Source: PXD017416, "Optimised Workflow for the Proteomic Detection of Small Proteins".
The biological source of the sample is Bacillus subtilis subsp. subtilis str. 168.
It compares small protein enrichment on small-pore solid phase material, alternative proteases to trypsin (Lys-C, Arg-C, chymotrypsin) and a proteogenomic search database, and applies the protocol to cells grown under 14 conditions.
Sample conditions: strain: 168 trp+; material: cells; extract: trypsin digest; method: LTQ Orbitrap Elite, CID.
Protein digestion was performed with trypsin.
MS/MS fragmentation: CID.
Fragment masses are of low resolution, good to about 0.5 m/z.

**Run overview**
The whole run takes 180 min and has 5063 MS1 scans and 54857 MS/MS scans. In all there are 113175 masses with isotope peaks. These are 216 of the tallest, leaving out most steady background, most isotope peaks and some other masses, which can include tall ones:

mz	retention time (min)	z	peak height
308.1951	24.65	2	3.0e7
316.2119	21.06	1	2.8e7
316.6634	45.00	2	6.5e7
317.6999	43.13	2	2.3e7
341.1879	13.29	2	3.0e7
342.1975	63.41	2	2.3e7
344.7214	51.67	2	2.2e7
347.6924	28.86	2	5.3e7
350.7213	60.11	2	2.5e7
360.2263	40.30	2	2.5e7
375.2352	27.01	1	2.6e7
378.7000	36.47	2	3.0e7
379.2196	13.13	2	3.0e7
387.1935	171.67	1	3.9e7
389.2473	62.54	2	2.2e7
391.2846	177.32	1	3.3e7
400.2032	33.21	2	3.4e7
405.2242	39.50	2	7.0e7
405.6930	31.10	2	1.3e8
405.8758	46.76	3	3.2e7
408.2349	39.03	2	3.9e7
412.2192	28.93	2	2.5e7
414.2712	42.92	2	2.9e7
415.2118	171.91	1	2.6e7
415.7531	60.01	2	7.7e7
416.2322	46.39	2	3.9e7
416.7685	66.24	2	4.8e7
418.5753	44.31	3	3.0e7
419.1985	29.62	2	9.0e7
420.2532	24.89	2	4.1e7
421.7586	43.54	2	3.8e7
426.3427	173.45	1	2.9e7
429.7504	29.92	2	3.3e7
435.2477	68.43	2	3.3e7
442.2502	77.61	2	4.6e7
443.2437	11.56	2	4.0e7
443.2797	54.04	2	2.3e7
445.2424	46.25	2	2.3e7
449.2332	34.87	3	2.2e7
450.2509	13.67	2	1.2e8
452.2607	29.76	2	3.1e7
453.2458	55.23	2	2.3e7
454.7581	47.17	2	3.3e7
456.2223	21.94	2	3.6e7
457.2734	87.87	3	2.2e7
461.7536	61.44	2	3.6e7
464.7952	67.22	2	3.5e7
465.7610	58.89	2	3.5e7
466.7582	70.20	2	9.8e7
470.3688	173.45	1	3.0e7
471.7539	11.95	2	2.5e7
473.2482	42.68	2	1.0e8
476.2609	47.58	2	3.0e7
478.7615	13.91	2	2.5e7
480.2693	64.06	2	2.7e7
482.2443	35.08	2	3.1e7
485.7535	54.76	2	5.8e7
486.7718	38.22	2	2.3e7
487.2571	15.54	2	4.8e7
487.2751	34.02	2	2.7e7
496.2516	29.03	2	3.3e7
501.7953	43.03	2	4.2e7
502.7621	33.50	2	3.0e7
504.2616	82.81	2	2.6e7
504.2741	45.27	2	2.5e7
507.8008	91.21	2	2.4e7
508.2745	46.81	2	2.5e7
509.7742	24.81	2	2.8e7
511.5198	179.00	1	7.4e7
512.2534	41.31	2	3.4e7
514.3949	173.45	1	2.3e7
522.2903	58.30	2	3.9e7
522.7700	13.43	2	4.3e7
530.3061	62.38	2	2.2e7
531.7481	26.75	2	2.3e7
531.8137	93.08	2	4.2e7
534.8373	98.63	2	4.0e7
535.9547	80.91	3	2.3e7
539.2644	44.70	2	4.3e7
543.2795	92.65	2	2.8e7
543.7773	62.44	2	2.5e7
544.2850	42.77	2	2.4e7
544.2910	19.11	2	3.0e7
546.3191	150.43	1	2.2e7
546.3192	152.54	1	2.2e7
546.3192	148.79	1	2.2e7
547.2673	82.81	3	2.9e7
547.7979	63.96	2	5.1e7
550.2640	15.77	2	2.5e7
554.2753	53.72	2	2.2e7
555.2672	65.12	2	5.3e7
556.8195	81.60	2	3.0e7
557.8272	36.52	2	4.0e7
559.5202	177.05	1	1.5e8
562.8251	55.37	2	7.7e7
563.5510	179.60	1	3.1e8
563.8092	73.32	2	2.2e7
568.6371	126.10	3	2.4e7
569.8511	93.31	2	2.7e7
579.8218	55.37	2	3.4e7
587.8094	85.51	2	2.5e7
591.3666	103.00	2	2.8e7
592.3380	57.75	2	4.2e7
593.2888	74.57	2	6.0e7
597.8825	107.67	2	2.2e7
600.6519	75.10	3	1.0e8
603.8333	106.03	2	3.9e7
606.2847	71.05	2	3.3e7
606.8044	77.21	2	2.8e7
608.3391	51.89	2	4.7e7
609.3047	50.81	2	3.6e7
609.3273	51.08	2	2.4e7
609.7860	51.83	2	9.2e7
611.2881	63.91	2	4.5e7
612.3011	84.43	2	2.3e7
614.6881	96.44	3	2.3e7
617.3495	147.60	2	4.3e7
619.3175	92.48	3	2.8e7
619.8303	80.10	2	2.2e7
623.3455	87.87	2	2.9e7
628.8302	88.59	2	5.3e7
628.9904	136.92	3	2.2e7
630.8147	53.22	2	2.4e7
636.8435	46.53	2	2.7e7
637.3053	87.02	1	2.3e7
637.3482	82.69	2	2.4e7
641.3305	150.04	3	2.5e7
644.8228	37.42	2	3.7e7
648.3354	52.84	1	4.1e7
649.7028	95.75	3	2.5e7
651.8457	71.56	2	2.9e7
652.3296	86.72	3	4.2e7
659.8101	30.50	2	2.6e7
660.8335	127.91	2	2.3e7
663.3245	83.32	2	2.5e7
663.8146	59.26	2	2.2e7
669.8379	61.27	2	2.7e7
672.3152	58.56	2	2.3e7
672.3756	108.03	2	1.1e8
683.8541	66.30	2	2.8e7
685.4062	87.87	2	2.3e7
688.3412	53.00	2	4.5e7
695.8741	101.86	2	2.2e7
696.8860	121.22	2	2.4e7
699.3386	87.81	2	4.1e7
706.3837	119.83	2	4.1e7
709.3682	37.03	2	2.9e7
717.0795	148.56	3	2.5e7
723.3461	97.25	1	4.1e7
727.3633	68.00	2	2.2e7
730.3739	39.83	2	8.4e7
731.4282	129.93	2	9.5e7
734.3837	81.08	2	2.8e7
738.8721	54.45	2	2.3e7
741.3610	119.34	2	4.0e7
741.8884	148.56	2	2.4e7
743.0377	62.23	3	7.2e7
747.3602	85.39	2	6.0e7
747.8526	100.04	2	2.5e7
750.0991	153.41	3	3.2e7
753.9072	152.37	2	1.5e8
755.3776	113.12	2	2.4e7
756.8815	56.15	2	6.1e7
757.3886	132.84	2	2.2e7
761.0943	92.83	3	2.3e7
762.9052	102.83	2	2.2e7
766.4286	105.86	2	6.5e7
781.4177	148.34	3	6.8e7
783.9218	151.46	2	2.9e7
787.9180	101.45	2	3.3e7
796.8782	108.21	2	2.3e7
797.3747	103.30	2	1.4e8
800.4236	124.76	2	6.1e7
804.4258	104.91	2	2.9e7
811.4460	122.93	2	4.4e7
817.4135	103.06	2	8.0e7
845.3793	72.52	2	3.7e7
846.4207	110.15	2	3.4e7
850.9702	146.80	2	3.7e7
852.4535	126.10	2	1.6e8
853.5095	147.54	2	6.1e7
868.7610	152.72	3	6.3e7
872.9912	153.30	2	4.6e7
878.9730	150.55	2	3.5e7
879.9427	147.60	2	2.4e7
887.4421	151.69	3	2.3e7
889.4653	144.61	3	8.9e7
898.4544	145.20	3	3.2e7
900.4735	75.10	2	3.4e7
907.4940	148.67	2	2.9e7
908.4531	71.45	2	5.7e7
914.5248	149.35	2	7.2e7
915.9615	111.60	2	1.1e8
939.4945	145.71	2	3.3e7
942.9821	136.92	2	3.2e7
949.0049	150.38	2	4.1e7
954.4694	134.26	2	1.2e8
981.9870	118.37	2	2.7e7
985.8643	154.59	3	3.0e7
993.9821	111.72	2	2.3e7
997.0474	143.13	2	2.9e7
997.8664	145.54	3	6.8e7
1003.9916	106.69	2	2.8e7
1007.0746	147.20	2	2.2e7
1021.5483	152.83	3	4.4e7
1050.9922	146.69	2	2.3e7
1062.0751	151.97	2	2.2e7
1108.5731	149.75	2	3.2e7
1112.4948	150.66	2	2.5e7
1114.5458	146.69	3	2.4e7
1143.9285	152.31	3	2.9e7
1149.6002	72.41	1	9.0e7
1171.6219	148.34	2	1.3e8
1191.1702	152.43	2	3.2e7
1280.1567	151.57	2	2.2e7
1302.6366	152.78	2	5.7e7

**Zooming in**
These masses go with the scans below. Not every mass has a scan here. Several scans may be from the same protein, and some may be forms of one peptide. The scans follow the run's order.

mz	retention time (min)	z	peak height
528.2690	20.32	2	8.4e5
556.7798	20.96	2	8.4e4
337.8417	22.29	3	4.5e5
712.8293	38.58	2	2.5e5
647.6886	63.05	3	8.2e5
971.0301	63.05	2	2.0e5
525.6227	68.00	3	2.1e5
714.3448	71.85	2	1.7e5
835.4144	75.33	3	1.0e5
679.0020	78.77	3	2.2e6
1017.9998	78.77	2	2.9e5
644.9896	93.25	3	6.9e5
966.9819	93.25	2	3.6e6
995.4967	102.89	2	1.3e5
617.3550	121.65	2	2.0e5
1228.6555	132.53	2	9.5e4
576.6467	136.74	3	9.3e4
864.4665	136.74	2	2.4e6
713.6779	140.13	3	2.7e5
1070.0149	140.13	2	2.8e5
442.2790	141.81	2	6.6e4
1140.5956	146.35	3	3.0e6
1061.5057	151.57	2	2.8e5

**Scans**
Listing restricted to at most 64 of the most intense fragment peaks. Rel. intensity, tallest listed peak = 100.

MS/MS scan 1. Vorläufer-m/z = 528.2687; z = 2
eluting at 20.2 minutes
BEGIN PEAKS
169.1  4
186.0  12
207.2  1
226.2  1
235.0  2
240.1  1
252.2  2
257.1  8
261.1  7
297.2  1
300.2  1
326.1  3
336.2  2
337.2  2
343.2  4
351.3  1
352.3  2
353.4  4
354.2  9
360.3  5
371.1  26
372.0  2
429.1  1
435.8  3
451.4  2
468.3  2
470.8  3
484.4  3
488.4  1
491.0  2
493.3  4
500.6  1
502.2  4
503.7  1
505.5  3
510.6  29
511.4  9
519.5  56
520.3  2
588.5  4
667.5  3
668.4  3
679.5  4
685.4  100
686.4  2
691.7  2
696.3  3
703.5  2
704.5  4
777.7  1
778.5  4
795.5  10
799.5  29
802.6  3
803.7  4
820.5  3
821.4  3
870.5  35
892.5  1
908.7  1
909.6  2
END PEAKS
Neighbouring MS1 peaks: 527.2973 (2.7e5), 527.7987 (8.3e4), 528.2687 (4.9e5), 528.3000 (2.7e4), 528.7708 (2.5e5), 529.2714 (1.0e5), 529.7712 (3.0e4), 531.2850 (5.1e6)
Fragment ions: 261.1 -> y2 | 360.3 -> y3 | 588.5 -> y5 | 685.4 -> y6 | 799.5 -> y7 | 870.5 -> y8 | 435.8 -> y8^2+ | 186.0 -> b2 | 257.1 -> b3 | 371.1 -> b4 | 468.3 -> b5 | 696.3 -> b7 | 795.5 -> b8 | 667.5 -> y6-18 | 169.1 -> b2-17 | 354.2 -> b4-17 | 778.5 -> b8-17 | 519.5 -> p-18^2+ | 372.0 -> b4 13C | 686.4 -> y6 13C
Rank 1: GQANPPMVNK
Confidence in the match: confident
Next best: none in contention
Protein: Aspartyl/glutamyl-tRNA(Asn/Gln) amidotransferase subunit B (gatB, O30509)

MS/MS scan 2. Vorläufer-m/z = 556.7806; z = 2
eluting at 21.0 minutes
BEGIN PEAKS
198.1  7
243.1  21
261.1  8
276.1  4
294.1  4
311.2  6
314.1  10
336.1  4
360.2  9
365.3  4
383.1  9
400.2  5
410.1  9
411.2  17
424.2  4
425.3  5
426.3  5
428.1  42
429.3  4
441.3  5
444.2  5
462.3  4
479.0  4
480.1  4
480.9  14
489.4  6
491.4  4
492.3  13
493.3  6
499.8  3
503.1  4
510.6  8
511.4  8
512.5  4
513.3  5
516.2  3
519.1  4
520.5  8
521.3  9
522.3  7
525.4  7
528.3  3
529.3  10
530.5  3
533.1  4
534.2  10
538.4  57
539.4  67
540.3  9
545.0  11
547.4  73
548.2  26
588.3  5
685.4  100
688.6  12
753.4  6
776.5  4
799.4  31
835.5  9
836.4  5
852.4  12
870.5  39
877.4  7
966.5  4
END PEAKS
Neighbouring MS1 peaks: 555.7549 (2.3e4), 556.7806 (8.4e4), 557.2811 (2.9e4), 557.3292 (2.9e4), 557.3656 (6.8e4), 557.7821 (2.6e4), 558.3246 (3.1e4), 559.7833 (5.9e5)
Compared with scan 1, the neutral mass is about 57.02 Da heavier. The peaks in common include that scan's y2, y3, y5, y6, y7 and y8. Shifted by that mass: scan 1's b2 to 243.1, b3 to 314.1, b4 to 428.1, b5 to 525.4, b7 to 753.4.
Fragment ions: 261.1 -> y2 | 360.2 -> y3 | 491.4 -> y4 | 588.3 -> y5 | 685.4 -> y6 | 799.4 -> y7 | 870.5 -> y8 | 499.8 -> y9^2+ | 243.1 -> b2 | 314.1 -> b3 | 428.1 -> b4 | 525.4 -> b5 | 753.4 -> b7 | 852.4 -> b8 | 966.5 -> b9 | 410.1 -> b4-18 | 411.2 -> b4-17 | 547.4 -> p-18^2+ | 429.3 -> b4 13C
Rank 1: [Carbamidomethyl]-GQANPPMVNK
Confidence in the match: possible
Next best: none in contention
Protein: Aspartyl/glutamyl-tRNA(Asn/Gln) amidotransferase subunit B (gatB, O30509), if the peptide is right

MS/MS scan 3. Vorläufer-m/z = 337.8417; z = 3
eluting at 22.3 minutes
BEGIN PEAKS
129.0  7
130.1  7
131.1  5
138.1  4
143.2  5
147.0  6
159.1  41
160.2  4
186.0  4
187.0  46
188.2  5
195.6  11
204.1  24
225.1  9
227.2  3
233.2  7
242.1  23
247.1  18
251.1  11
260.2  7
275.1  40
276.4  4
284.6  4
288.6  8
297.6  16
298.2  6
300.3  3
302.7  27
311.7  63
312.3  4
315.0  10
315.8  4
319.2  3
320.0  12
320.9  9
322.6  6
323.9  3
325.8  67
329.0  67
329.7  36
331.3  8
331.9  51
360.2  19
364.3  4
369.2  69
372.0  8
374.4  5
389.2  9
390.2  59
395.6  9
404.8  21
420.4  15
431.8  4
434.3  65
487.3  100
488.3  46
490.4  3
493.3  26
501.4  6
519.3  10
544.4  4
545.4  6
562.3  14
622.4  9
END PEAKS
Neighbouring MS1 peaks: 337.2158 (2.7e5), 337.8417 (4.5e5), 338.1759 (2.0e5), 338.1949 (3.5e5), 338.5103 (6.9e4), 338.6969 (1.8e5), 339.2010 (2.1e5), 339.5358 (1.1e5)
Fragment ions: 147.0 -> y1 | 204.1 -> y2 | 275.1 -> y3 | 390.2 -> y4 | 195.6 -> y4^2+ | 519.3 -> y5 | 260.2 -> y5^2+ | 251.1 -> b2 | 364.3 -> b3 | 493.3 -> b4 | 247.1 -> b4^2+ | 622.4 -> b5 | 311.7 -> b5^2+ | 369.2 -> b6^2+ | 404.8 -> b7^2+ | 302.7 -> b5-18^2+ | 360.2 -> b6-18^2+ | 395.6 -> b7-18^2+ | 331.9 -> p-18^3+
Rank 1: LHLEEDAGK
Confidence in the match: confident
Next best: none in contention
Protein: Aspartyl/glutamyl-tRNA(Asn/Gln) amidotransferase subunit B (gatB, O30509)

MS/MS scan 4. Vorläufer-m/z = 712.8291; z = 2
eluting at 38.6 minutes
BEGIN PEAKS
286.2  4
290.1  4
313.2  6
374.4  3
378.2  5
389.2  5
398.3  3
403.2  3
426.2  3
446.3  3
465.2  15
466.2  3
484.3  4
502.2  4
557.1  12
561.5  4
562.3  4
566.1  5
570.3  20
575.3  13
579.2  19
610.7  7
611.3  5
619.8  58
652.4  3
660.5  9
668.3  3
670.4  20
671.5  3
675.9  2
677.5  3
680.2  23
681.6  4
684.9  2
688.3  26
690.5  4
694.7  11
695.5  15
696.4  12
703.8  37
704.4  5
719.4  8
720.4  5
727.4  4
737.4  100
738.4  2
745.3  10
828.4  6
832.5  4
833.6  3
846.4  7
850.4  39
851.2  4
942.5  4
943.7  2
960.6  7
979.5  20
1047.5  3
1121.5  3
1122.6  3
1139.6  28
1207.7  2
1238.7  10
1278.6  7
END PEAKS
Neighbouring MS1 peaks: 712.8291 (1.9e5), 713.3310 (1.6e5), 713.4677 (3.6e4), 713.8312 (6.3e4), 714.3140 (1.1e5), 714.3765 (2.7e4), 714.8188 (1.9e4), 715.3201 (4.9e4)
Fragment ions: 378.2 -> y3 | 465.2 -> y4 | 579.2 -> y5 | 680.2 -> y6 | 737.4 -> y7 | 850.4 -> y8 | 979.5 -> y9 | 1139.6 -> y10 | 570.3 -> y10^2+ | 1238.7 -> y11 | 619.8 -> y11^2+ | 286.2 -> b3 | 446.3 -> b4 | 575.3 -> b5 | 688.3 -> b6 | 745.3 -> b7 | 846.4 -> b8 | 960.6 -> b9 | 1047.5 -> b10 | 1207.7 -> b11 | 1278.6 -> b12 | 719.4 -> y7-18 | 832.5 -> y8-18 | 1121.5 -> y10-18 | 557.1 -> b5-18 | 670.4 -> b6-18 | 727.4 -> b7-18 | 828.4 -> b8-18 | 942.5 -> b9-18 | 660.5 -> y12-18^2+ or a6 | 703.8 -> p-18^2+ | 466.2 -> y4 13C | 671.5 -> b6-18 13C | 738.4 -> y7 13C | 833.6 -> y8-18 13C | 943.7 -> b9-18 13C
Rank 1: SVVC[Carbamidomethyl]EIGTNSC[Carbamidomethyl]AK
Confidence in the match: confident
Next best: none in contention
Protein: SPbeta prophage-derived disulfide bond formation protein B (bdbB, P68571)

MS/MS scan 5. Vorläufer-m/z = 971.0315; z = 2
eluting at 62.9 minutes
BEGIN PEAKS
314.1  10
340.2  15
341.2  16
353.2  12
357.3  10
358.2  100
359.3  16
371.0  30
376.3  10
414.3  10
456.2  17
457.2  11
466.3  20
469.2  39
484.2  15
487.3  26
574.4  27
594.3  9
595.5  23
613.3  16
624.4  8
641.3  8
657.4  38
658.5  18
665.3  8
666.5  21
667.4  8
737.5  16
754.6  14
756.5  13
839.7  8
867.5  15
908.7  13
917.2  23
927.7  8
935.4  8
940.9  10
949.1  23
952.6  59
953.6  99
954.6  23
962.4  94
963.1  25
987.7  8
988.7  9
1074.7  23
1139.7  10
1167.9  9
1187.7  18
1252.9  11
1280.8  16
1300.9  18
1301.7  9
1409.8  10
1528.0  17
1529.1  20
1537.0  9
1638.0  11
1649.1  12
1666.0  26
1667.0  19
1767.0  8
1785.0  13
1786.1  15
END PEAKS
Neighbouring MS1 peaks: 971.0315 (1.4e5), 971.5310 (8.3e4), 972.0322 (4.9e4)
Fragment ions: 987.7 -> y9 | 1074.7 -> y10 | 1187.7 -> y11 | 1300.9 -> y12 | 1528.0 -> y14 | 1785.0 -> y16 | 414.3 -> b3 | 641.3 -> b5 | 754.6 -> b6 | 867.5 -> b7 | 1167.9 -> b11 | 1280.8 -> b12 | 1537.0 -> b14 | 1666.0 -> b15 | 1767.0 -> b16 | 756.5 -> y6-18 | 624.4 -> b5-17 | 737.5 -> b6-17 | 1649.1 -> b15-17 | 613.3 -> a5 | 839.7 -> a7 | 1139.7 -> a11 | 1252.9 -> a12 | 1638.0 -> a15 | 962.4 -> p-18^2+ | 1301.7 -> y12 13C | 1529.1 -> y14 13C | 1667.0 -> b15 13C | 1786.1 -> y16 13C
Rank 1: RQEQVLLSGGVIQQETR
Confidence in the match: confident
Next best: none in contention
Protein: a variant or close relative of Aspartyl/glutamyl-tRNA(Asn/Gln) amidotransferase subunit B (gatB, O30509)

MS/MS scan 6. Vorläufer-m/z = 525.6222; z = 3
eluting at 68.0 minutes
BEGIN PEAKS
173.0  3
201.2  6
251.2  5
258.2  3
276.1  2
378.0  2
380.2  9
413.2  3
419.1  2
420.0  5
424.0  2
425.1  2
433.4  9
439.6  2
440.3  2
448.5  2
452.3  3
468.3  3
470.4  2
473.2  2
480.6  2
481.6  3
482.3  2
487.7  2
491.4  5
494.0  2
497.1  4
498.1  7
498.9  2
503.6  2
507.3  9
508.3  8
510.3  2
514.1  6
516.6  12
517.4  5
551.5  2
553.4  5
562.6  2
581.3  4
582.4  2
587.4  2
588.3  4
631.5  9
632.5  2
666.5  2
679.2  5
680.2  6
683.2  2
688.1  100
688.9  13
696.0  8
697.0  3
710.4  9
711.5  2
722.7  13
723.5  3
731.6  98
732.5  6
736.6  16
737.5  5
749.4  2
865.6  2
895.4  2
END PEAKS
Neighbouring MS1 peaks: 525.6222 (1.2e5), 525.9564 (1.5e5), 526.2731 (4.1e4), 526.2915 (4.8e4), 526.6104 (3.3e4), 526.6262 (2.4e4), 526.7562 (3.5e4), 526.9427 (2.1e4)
Fragment ions: 581.3 -> y5 | 710.4 -> y6 | 895.4 -> y8 | 631.5 -> y11^2+ | 688.1 -> y12^2+ | 731.6 -> y13^2+ | 201.2 -> b2 | 470.4 -> b4 | 865.6 -> b8 | 433.4 -> b8^2+ | 173.0 -> a2 | 722.7 -> y13-18^2+ or y13-17^2+ | 582.4 -> y5 13C | 711.5 -> y6 13C
Rank 1: ISLRPIGQEEFGTK
Confidence in the match: confident
Next best: none in contention
Protein: Aspartyl/glutamyl-tRNA(Asn/Gln) amidotransferase subunit B (gatB, O30509)

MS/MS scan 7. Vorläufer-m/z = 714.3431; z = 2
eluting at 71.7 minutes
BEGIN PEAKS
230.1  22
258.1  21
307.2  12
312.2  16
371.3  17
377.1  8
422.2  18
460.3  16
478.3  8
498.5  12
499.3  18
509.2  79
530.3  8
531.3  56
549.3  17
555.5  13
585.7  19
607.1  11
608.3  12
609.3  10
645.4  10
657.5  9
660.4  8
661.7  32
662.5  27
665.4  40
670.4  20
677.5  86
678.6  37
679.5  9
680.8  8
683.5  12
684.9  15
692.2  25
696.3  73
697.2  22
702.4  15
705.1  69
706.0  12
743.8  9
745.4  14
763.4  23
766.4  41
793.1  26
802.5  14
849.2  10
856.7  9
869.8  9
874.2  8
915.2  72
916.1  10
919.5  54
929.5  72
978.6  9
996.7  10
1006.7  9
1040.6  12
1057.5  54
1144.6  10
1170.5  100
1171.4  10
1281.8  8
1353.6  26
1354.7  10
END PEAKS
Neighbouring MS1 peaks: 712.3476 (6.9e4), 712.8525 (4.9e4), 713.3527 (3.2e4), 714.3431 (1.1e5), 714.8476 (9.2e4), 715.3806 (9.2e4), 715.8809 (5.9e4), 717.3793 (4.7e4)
Fragment ions: 307.2 -> y2 | 422.2 -> y3 | 509.2 -> y4 | 608.3 -> y5 | 665.4 -> y6 | 766.4 -> y7 | 929.5 -> y8 | 1057.5 -> y9 | 1170.5 -> y10 | 585.7 -> y10^2+ | 258.1 -> b2 | 371.3 -> b3 | 499.3 -> b4 | 763.4 -> b6 | 919.5 -> b8 | 1006.7 -> b9 | 1281.8 -> b11 | 645.4 -> b5-17 | 745.4 -> b6-18 | 802.5 -> b7-18 | 978.6 -> a9 | 705.1 -> p-18^2+ | 1171.4 -> y10 13C
Rank 1: [Carbamidomethyl]-SIIQYTGVSDC[Carbamidomethyl]K
Confidence in the match: possible
Next best: none in contention
Protein: Aspartyl/glutamyl-tRNA(Asn/Gln) amidotransferase subunit B (gatB, O30509), if the peptide is right

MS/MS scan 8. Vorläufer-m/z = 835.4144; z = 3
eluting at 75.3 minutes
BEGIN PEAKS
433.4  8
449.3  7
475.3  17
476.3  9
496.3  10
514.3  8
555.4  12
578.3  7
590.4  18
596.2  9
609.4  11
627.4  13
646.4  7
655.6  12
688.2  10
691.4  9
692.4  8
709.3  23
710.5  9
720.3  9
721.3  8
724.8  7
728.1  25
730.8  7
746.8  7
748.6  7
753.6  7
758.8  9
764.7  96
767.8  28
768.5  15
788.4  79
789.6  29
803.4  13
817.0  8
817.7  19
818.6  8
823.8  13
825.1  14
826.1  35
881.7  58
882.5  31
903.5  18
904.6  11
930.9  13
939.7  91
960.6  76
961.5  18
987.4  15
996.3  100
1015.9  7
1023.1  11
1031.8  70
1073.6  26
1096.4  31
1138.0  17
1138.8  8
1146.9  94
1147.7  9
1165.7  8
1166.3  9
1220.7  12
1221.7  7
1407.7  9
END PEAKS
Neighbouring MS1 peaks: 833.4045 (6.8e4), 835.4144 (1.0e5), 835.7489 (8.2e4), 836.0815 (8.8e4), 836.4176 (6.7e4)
Fragment ions: 475.3 -> y4 | 590.4 -> y5 | 433.4 -> y7^2+ | 555.4 -> y9^2+ | 655.6 -> y11^2+ | 767.8 -> y13^2+ | 825.1 -> y14^2+ | 881.7 -> y15^2+ | 939.7 -> y16^2+ | 996.3 -> y17^2+ | 1031.8 -> y18^2+ | 688.2 -> y18^3+ | 1096.4 -> y19^2+ | 1146.9 -> y20^2+ | 764.7 -> y20^3+ | 514.3 -> b5 | 627.4 -> b6 | 1015.9 -> b18^2+ | 1165.7 -> b21^2+ | 646.4 -> y11-18^2+ | 496.3 -> b5-18 | 609.4 -> b6-18
Rank 1: LVTEALDNNPQSIEDFKN[Deamidated]GKDR
Confidence in the match: probable
Next best: none in contention
Protein: Aspartyl/glutamyl-tRNA(Asn/Gln) amidotransferase subunit B (gatB, O30509)

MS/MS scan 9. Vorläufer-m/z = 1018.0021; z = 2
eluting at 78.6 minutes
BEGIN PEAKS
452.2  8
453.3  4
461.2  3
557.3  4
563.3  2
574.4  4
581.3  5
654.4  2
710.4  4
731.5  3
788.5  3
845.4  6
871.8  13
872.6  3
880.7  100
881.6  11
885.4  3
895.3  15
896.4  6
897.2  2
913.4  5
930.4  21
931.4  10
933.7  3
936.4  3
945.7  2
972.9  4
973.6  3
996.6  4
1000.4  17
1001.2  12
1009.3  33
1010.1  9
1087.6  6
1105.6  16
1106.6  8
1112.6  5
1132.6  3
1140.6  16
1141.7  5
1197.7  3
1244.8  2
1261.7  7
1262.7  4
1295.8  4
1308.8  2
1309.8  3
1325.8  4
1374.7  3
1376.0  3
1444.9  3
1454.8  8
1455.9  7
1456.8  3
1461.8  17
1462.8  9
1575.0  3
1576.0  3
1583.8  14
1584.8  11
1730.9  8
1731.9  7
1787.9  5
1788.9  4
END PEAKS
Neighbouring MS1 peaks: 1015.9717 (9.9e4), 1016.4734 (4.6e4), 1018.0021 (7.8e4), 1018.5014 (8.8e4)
Relative to scan 6, the neutral mass is about 460.14 Da heavier. Shared peaks include that scan's y5, y6, y8 and y13^2+. Shifted by that mass: that scan's b4 to 930.4 (b8 here), b8 to 1325.8 (b12 here).
Fragment ions: 452.2 -> y4 | 581.3 -> y5 | 710.4 -> y6 | 895.3 -> y8 | 1105.6 -> y10 | 1261.7 -> y11 | 1374.7 -> y12 | 1461.8 -> y13 | 731.5 -> y13^2+ | 1575.0 -> y14 | 880.7 -> y16^2+ | 461.2 -> b4 | 574.4 -> b5 | 930.4 -> b8 | 1140.6 -> b10 | 1197.7 -> b11 | 1325.8 -> b12 | 1454.8 -> b13 | 1583.8 -> b14 | 1730.9 -> b15 | 1787.9 -> b16 | 563.3 -> y5-18 | 1087.6 -> y10-18 | 871.8 -> y16-18^2+ | 557.3 -> b5-17 | 913.4 -> b8-17 | 1112.6 -> a10 | 1009.3 -> p-18^2+ | 896.4 -> y8 13C | 931.4 -> b8 13C | 1106.6 -> y10 13C | 1141.7 -> b10 13C | 1262.7 -> y11 13C | 1455.9 -> b13 13C | 1462.8 -> y13 13C | 1576.0 -> y14 13C | 1584.8 -> b14 13C | 1731.9 -> b15 13C | 1788.9 -> b16 13C
Rank 1: C[Carbamidomethyl]DANISLRPIGQEEFGTK
Confidence in the match: confident
Next best: none in contention
Protein: Aspartyl/glutamyl-tRNA(Asn/Gln) amidotransferase subunit B (gatB, O30509)

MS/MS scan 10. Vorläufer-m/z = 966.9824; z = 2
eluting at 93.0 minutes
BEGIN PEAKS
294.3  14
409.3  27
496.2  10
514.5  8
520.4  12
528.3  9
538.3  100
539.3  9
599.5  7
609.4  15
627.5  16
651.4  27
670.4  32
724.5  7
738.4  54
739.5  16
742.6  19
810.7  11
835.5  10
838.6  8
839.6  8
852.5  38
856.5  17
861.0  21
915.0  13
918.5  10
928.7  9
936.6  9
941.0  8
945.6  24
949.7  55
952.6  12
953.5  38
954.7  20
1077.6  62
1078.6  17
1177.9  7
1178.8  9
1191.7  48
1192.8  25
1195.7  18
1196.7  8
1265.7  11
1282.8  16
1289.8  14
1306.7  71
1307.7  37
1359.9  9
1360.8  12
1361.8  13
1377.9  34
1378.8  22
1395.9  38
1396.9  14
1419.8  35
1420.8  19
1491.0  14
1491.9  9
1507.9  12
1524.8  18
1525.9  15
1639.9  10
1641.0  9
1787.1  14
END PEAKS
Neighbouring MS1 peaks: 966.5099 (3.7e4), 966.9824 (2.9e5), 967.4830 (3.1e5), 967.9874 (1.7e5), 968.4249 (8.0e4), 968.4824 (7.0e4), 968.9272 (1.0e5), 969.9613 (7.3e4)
Relative to scan 8, the neutral mass is about 571.27 Da lighter. Recurring here: that scan's b5 and b6. Shifted by that mass, divided by the ion's charge: that scan's y19^2+ to 810.7 (y14^2+ here), y20^2+ to 861.0 (y15^2+ here).
Fragment ions: 294.3 -> y2 | 409.3 -> y3 | 538.3 -> y4 | 651.4 -> y5 | 738.4 -> y6 | 1077.6 -> y9 | 1191.7 -> y10 | 1306.7 -> y11 | 1419.8 -> y12 | 1491.0 -> y13 | 810.7 -> y14^2+ | 861.0 -> y15^2+ | 514.5 -> b5 | 627.5 -> b6 | 742.6 -> b7 | 856.5 -> b8 | 1195.7 -> b11 | 1282.8 -> b12 | 1395.9 -> b13 | 1524.8 -> b14 | 1639.9 -> b15 | 520.4 -> y4-18 | 945.6 -> y8-18 | 609.4 -> b6-18 | 724.5 -> b7-18 | 838.6 -> b8-18 | 952.6 -> b9-18 | 953.5 -> b9-17 | 1265.7 -> b12-17 | 1377.9 -> b13-18 | 1507.9 -> b14-17 | 599.5 -> a6 | 539.3 -> y4 13C | 739.5 -> y6 13C | 954.7 -> b9-17 13C | 1078.6 -> y9 13C | 1192.8 -> y10 13C | 1196.7 -> b11 13C | 1307.7 -> y11 13C | 1396.9 -> b13 13C | 1420.8 -> y12 13C | 1491.9 -> y13 13C | 1525.9 -> b14 13C | 1641.0 -> b15 13C
Rank 1: LVTEALDNNPQSIEDFK
Confidence in the match: confident
Next best: none in contention
Protein: Aspartyl/glutamyl-tRNA(Asn/Gln) amidotransferase subunit B (gatB, O30509)

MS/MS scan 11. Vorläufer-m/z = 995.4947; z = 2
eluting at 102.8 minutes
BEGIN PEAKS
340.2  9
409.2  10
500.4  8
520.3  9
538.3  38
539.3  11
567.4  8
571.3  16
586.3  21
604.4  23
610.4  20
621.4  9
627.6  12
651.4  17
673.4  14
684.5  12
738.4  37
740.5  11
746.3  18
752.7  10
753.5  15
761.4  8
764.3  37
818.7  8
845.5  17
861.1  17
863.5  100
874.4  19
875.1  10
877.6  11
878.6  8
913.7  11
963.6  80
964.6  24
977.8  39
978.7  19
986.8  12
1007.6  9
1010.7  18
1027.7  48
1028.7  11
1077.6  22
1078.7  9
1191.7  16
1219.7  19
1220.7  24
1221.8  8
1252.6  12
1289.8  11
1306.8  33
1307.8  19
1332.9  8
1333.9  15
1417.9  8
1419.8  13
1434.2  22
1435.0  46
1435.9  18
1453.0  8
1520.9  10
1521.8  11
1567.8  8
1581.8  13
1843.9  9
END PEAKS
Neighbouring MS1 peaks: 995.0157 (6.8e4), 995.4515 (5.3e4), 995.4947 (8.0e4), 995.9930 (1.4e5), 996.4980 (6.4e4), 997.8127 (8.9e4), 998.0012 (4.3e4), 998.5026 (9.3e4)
Against scan 10, the neutral mass is about 57.02 Da heavier. Recurring here: that scan's y4, y5, y6, y9, y10, y11, y12 and y15^2+. Shifted by that mass: that scan's b5 to 571.3, b6 to 684.5, b8 to 913.7, b11 to 1252.6, b13 to 1453.0.
Fragment ions: 409.2 -> y3 | 538.3 -> y4 | 651.4 -> y5 | 738.4 -> y6 | 963.6 -> y8 | 1077.6 -> y9 | 1191.7 -> y10 | 1306.8 -> y11 | 1419.8 -> y12 | 746.3 -> y13^2+ | 861.1 -> y15^2+ | 500.4 -> b4 | 571.3 -> b5 | 684.5 -> b6 | 913.7 -> b8 | 1027.7 -> b9 | 1252.6 -> b11 | 1453.0 -> b13 | 1581.8 -> b14 | 1843.9 -> b16 | 520.3 -> y4-18 | 1289.8 -> y11-17 | 1010.7 -> b9-17 | 986.8 -> p-18^2+ | 539.3 -> y4 13C | 964.6 -> y8 13C | 1028.7 -> b9 13C | 1078.7 -> y9 13C | 1307.8 -> y11 13C
Rank 1: [Carbamidomethyl]-LVTEALDNNPQSIEDFK
Confidence in the match: likely
Next best: none in contention
Protein: Aspartyl/glutamyl-tRNA(Asn/Gln) amidotransferase subunit B (gatB, O30509), if the peptide is right

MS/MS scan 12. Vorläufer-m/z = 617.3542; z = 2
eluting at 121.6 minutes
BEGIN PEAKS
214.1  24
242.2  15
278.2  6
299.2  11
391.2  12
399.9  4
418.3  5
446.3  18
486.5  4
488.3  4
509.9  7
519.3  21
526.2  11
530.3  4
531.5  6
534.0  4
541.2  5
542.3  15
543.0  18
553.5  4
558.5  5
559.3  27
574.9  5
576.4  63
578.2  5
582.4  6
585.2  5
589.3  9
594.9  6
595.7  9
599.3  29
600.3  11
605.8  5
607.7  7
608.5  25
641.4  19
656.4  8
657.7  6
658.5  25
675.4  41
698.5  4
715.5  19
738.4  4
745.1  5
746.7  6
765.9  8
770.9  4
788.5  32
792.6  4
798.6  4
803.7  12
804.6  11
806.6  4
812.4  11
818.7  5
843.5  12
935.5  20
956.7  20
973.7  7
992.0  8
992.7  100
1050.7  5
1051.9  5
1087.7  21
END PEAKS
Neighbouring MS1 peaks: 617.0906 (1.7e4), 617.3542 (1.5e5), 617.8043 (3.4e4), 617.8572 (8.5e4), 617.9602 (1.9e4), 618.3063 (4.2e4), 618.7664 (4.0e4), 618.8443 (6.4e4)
Fragment ions: 278.2 -> y2 | 391.2 -> y3 | 519.3 -> y4 | 576.4 -> y5 | 675.4 -> y6 | 788.5 -> y7 | 935.5 -> y8 | 992.7 -> y9 | 553.5 -> y10^2+ | 242.2 -> b2 | 299.2 -> b3 | 446.3 -> b4 | 559.3 -> b5 | 658.5 -> b6 | 715.5 -> b7 | 843.5 -> b8 | 956.7 -> b9 | 1087.7 -> b10 | 214.1 -> a2 | 418.3 -> a4 | 608.5 -> p-18^2+
Rank 1: [Carbamidomethyl]-AIGFLVGQIMK
Confidence in the match: probable
Next best: none in contention
Protein: Aspartyl/glutamyl-tRNA(Asn/Gln) amidotransferase subunit B (gatB, O30509)

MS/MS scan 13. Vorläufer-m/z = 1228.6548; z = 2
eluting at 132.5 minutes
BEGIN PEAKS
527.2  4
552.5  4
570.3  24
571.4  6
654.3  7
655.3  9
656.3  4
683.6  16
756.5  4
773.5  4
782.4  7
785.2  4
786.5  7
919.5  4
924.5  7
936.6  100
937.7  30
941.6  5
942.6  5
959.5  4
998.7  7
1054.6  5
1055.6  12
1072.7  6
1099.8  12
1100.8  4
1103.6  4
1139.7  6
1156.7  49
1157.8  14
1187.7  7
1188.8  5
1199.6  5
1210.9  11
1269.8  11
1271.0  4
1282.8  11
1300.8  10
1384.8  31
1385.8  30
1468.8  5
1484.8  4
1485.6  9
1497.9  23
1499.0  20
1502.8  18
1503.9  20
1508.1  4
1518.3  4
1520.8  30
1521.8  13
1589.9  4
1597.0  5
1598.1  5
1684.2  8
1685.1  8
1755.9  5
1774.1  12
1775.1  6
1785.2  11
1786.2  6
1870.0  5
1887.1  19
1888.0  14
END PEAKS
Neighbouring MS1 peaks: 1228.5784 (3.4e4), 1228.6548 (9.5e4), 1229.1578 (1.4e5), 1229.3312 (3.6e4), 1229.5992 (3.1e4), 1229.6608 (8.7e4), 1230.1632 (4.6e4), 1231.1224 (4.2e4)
Fragment ions: 683.6 -> y6 | 936.6 -> y9 | 1099.8 -> y10 | 1156.7 -> y11 | 1269.8 -> y12 | 1384.8 -> y13 | 1497.9 -> y14 | 1597.0 -> y15 | 1684.2 -> y16 | 1785.2 -> y17 | 773.5 -> b8 | 959.5 -> b10 | 1072.7 -> b11 | 1187.7 -> b12 | 1300.8 -> b13 | 1520.8 -> b15 | 1774.1 -> b18 | 1887.1 -> b19 | 552.5 -> y5-18 | 1139.7 -> y11-17 | 998.7 -> y19-18^2+ | 527.2 -> b6-17 | 654.3 -> b7-18 | 655.3 -> b7-17 | 756.5 -> b8-17 | 941.6 -> b10-18 | 1054.6 -> b11-18 | 1055.6 -> b11-17 | 1282.8 -> b13-18 | 1502.8 -> b15-18 | 1503.9 -> b15-17 | 1755.9 -> b18-18 | 1870.0 -> b19-17 | 1589.9 -> a16 | 656.3 -> b7-17 13C | 937.7 -> y9 13C | 1100.8 -> y10 13C | 1157.8 -> y11 13C | 1188.8 -> b12 13C | 1271.0 -> y12 13C | 1385.8 -> y13 13C | 1499.0 -> y14 13C | 1521.8 -> b15 13C | 1598.1 -> y15 13C | 1685.1 -> y16 13C | 1775.1 -> b18 13C | 1786.2 -> y17 13C | 1888.0 -> b19 13C
Rank 1: GAEANTQTSVIDLGYPGVLPVLNK
Confidence in the match: confident
Next best: none in contention
Protein: Aspartyl/glutamyl-tRNA(Asn/Gln) amidotransferase subunit B (gatB, O30509)

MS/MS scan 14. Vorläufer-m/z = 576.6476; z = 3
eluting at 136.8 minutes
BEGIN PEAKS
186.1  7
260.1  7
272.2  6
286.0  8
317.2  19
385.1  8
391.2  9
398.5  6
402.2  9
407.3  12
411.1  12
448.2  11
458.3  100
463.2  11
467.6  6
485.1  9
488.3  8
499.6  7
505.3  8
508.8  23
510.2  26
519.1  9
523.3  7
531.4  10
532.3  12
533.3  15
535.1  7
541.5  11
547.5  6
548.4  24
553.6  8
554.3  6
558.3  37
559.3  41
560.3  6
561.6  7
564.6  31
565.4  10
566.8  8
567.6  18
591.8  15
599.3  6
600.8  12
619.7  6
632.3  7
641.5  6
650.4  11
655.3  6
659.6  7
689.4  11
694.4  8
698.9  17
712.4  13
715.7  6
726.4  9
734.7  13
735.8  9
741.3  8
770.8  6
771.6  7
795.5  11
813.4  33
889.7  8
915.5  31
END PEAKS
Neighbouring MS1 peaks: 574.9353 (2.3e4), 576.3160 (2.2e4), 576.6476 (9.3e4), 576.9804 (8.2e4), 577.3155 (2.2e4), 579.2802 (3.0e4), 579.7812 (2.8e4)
Fragment ions: 391.2 -> y3 | 448.2 -> y4 | 519.1 -> y5 | 632.3 -> y6 | 689.4 -> y7 | 915.5 -> y9 | 458.3 -> y9^2+ | 508.8 -> y10^2+ | 600.8 -> y12^2+ | 650.4 -> y13^2+ | 599.3 -> b6 | 712.4 -> b7 | 813.4 -> b8 | 407.3 -> b8^2+ | 411.1 -> b4-18 | 510.2 -> b5-18 | 694.4 -> b7-18
Rank 1: ELADVALTPEGLAGMIK
Confidence in the match: confident
Next best: none in contention
Protein: Aspartyl/glutamyl-tRNA(Asn/Gln) amidotransferase subunit B (gatB, O30509)

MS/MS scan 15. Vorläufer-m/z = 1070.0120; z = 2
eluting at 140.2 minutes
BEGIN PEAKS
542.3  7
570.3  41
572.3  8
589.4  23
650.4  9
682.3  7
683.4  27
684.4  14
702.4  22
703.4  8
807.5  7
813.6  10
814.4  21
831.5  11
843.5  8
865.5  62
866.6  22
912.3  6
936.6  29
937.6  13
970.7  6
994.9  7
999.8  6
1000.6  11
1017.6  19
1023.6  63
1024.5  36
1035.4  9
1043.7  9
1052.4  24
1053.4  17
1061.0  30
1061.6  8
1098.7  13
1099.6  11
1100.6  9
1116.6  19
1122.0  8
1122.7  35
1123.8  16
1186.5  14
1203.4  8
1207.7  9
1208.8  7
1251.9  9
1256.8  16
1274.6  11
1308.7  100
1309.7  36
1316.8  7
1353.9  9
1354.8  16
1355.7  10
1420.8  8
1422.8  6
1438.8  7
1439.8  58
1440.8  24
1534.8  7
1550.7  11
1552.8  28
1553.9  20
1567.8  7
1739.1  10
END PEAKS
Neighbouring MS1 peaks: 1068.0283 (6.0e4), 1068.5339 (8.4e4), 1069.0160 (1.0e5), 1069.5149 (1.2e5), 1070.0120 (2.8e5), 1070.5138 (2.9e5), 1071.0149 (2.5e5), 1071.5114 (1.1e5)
Fragment ions: 589.4 -> y5 | 702.4 -> y6 | 865.5 -> y7 | 936.6 -> y8 | 1023.6 -> y9 | 1122.7 -> y10 | 1308.7 -> y12 | 1439.8 -> y13 | 1552.8 -> y14 | 970.7 -> y17^2+ | 831.5 -> b7 | 1017.6 -> b9 | 1116.6 -> b10 | 1274.6 -> b12 | 1550.7 -> b14 | 572.3 -> y5-17 | 1422.8 -> y13-17 | 1534.8 -> y14-18 | 570.3 -> b5-17 | 682.3 -> b6-18 | 683.4 -> b6-17 | 813.6 -> b7-18 | 814.4 -> b7-17 | 1061.0 -> p-18^2+ | 684.4 -> b6-17 13C | 703.4 -> y6 13C | 866.6 -> y7 13C | 937.6 -> y8 13C | 1024.5 -> y9 13C | 1123.8 -> y10 13C | 1309.7 -> y12 13C | 1440.8 -> y13 13C | 1553.9 -> y14 13C
Rank 1: QASNWLMGEVSAYLNAEQK
Confidence in the match: confident
Next best: none in contention
Protein: Aspartyl/glutamyl-tRNA(Asn/Gln) amidotransferase subunit B (gatB, O30509)

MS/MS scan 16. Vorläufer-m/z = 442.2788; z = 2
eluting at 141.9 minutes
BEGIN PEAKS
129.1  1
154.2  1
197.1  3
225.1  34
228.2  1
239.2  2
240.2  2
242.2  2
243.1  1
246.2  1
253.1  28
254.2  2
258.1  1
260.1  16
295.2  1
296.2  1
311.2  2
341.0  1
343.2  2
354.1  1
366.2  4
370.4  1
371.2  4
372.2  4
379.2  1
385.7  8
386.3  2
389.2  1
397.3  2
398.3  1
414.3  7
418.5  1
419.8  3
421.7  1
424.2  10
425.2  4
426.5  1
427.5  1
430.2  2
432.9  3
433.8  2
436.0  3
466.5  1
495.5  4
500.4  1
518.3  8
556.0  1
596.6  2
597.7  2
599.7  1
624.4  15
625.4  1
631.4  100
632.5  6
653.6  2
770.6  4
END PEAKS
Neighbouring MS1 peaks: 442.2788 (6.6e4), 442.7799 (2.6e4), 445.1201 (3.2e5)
Fragment ions: -
Rank 1: none found

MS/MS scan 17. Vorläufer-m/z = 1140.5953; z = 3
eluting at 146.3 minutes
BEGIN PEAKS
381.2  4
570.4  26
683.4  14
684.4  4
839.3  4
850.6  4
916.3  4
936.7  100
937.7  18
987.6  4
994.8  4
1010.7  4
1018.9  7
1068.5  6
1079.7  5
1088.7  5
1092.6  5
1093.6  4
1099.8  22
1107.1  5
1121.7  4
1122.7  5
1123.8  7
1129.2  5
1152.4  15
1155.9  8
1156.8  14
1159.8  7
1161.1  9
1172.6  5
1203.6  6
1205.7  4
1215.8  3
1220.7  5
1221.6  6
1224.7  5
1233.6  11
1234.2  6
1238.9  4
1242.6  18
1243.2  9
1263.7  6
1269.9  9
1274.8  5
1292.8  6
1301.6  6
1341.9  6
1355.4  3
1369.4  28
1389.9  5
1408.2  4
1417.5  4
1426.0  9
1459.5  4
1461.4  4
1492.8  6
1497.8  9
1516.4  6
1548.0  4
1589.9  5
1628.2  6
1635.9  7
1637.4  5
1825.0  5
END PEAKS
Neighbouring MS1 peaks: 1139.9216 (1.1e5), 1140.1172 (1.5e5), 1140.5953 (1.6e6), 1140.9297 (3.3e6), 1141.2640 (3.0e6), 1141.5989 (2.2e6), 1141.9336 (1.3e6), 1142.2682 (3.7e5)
Compared with scan 13, this peptide measures about 963.47 Da heavier. Recurring here: that scan's y6, y9, y10, y11, y12 and y14.
Fragment ions: 570.4 -> y5 | 683.4 -> y6 | 936.7 -> y9 | 1099.8 -> y10 | 1156.8 -> y11 | 1269.9 -> y12 | 1497.8 -> y14 | 1092.6 -> b11 | 1221.6 -> b12 | 1292.8 -> b13 | 1635.9 -> b16 | 1161.1 -> b23^2+ | 1242.6 -> b24^2+ | 1369.4 -> b27^2+ | 1426.0 -> b28^2+ | 1637.4 -> b32^2+ | 1274.8 -> b13-18 | 1123.8 -> b22-18^2+ | 1152.4 -> b23-18^2+ | 1233.6 -> b24-18^2+ | 684.4 -> y6 13C | 937.7 -> y9 13C | 1093.6 -> b11 13C
Rank 1: IFSSSPTPFGAEANTQTSVIDLGYPGVLPVLNK
Confidence in the match: probable
Next best: none in contention
Protein: Aspartyl/glutamyl-tRNA(Asn/Gln) amidotransferase subunit B (gatB, O30509)

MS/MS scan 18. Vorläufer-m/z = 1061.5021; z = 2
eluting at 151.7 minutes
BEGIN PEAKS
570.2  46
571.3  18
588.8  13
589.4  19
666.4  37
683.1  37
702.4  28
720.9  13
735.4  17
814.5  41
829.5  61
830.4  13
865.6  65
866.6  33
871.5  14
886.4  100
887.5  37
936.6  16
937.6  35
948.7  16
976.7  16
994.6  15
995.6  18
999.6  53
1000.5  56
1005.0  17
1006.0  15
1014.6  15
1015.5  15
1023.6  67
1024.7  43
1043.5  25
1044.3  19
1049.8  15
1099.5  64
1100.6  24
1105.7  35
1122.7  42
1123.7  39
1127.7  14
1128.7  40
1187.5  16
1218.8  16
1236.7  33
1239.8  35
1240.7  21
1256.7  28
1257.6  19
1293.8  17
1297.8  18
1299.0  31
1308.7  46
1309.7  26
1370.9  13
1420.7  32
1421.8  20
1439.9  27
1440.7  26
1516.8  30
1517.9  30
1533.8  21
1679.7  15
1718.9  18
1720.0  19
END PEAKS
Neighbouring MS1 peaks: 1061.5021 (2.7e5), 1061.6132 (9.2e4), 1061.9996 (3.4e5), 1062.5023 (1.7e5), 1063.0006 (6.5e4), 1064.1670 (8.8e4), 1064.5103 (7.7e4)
Against scan 15, this peptide measures about 17.02 Da lighter. Recurring here: that scan's y5, y6, y7, y8, y9, y10, y12 and y13. Moved by the same mass: that scan's b7 to 814.5, b9 to 1000.5, b10 to 1099.5, b14 to 1533.8.
Fragment ions: 589.4 -> y5 | 702.4 -> y6 | 865.6 -> y7 | 936.6 -> y8 | 1023.6 -> y9 | 1122.7 -> y10 | 1308.7 -> y12 | 1439.9 -> y13 | 570.2 -> b5 | 814.5 -> b7 | 871.5 -> b8 | 1000.5 -> b9 | 1099.5 -> b10 | 1420.7 -> b13 | 1533.8 -> b14 | 1718.9 -> b16 | 666.4 -> b6-17 | 1516.8 -> b14-17 | 571.3 -> b5 13C | 866.6 -> y7 13C | 1024.7 -> y9 13C | 1100.6 -> b10 13C | 1309.7 -> y12 13C | 1440.7 -> y13 13C | 1517.9 -> b14-17 13C | 1720.0 -> b16 13C
Rank 1: [Gln->pyro-Glu]-QASNWLMGEVSAYLNAEQK
Confidence in the match: confident
Next best: none in contention
Protein: Aspartyl/glutamyl-tRNA(Asn/Gln) amidotransferase subunit B (gatB, O30509)

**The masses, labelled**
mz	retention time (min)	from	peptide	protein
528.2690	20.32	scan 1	GQANPPMVNK	gatB
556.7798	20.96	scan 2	[Carbamidomethyl]-GQANPPMVNK (uncertain)	gatB, if the peptide is right
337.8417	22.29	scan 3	LHLEEDAGK	gatB
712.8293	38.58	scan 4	SVVC[Carbamidomethyl]EIGTNSC[Carbamidomethyl]AK	bdbB
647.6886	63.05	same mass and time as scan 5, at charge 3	RQEQVLLSGGVIQQETR	a variant or close relative of gatB
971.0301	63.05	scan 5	RQEQVLLSGGVIQQETR	a variant or close relative of gatB
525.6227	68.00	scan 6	ISLRPIGQEEFGTK	gatB
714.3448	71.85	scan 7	[Carbamidomethyl]-SIIQYTGVSDC[Carbamidomethyl]K (uncertain)	gatB, if the peptide is right
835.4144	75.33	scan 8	LVTEALDNNPQSIEDFKN[Deamidated]GKDR	gatB
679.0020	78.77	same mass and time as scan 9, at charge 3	C[Carbamidomethyl]DANISLRPIGQEEFGTK	gatB
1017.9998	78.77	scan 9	C[Carbamidomethyl]DANISLRPIGQEEFGTK	gatB
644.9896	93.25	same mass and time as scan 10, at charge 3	LVTEALDNNPQSIEDFK	gatB
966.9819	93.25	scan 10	LVTEALDNNPQSIEDFK	gatB
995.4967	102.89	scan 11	[Carbamidomethyl]-LVTEALDNNPQSIEDFK (uncertain)	gatB, if the peptide is right
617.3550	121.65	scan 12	[Carbamidomethyl]-AIGFLVGQIMK	gatB
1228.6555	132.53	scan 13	GAEANTQTSVIDLGYPGVLPVLNK	gatB
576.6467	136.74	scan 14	ELADVALTPEGLAGMIK	gatB
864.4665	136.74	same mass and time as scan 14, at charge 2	ELADVALTPEGLAGMIK	gatB
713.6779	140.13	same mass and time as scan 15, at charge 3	QASNWLMGEVSAYLNAEQK	gatB
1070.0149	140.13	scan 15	QASNWLMGEVSAYLNAEQK	gatB
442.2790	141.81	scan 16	unknown	-
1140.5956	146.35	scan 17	IFSSSPTPFGAEANTQTSVIDLGYPGVLPVLNK	gatB
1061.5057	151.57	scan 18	[Gln->pyro-Glu]-QASNWLMGEVSAYLNAEQK	gatB

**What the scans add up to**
- Scans 1, 3, 5, 6, 8, 9, 10, 12, 13, 14, 15, 17 and 18: 12 peptides of Aspartyl/glutamyl-tRNA(Asn/Gln) amidotransferase subunit B (gatB, O30509) or of its close relatives. Scans 2, 7 and 11 may belong here too.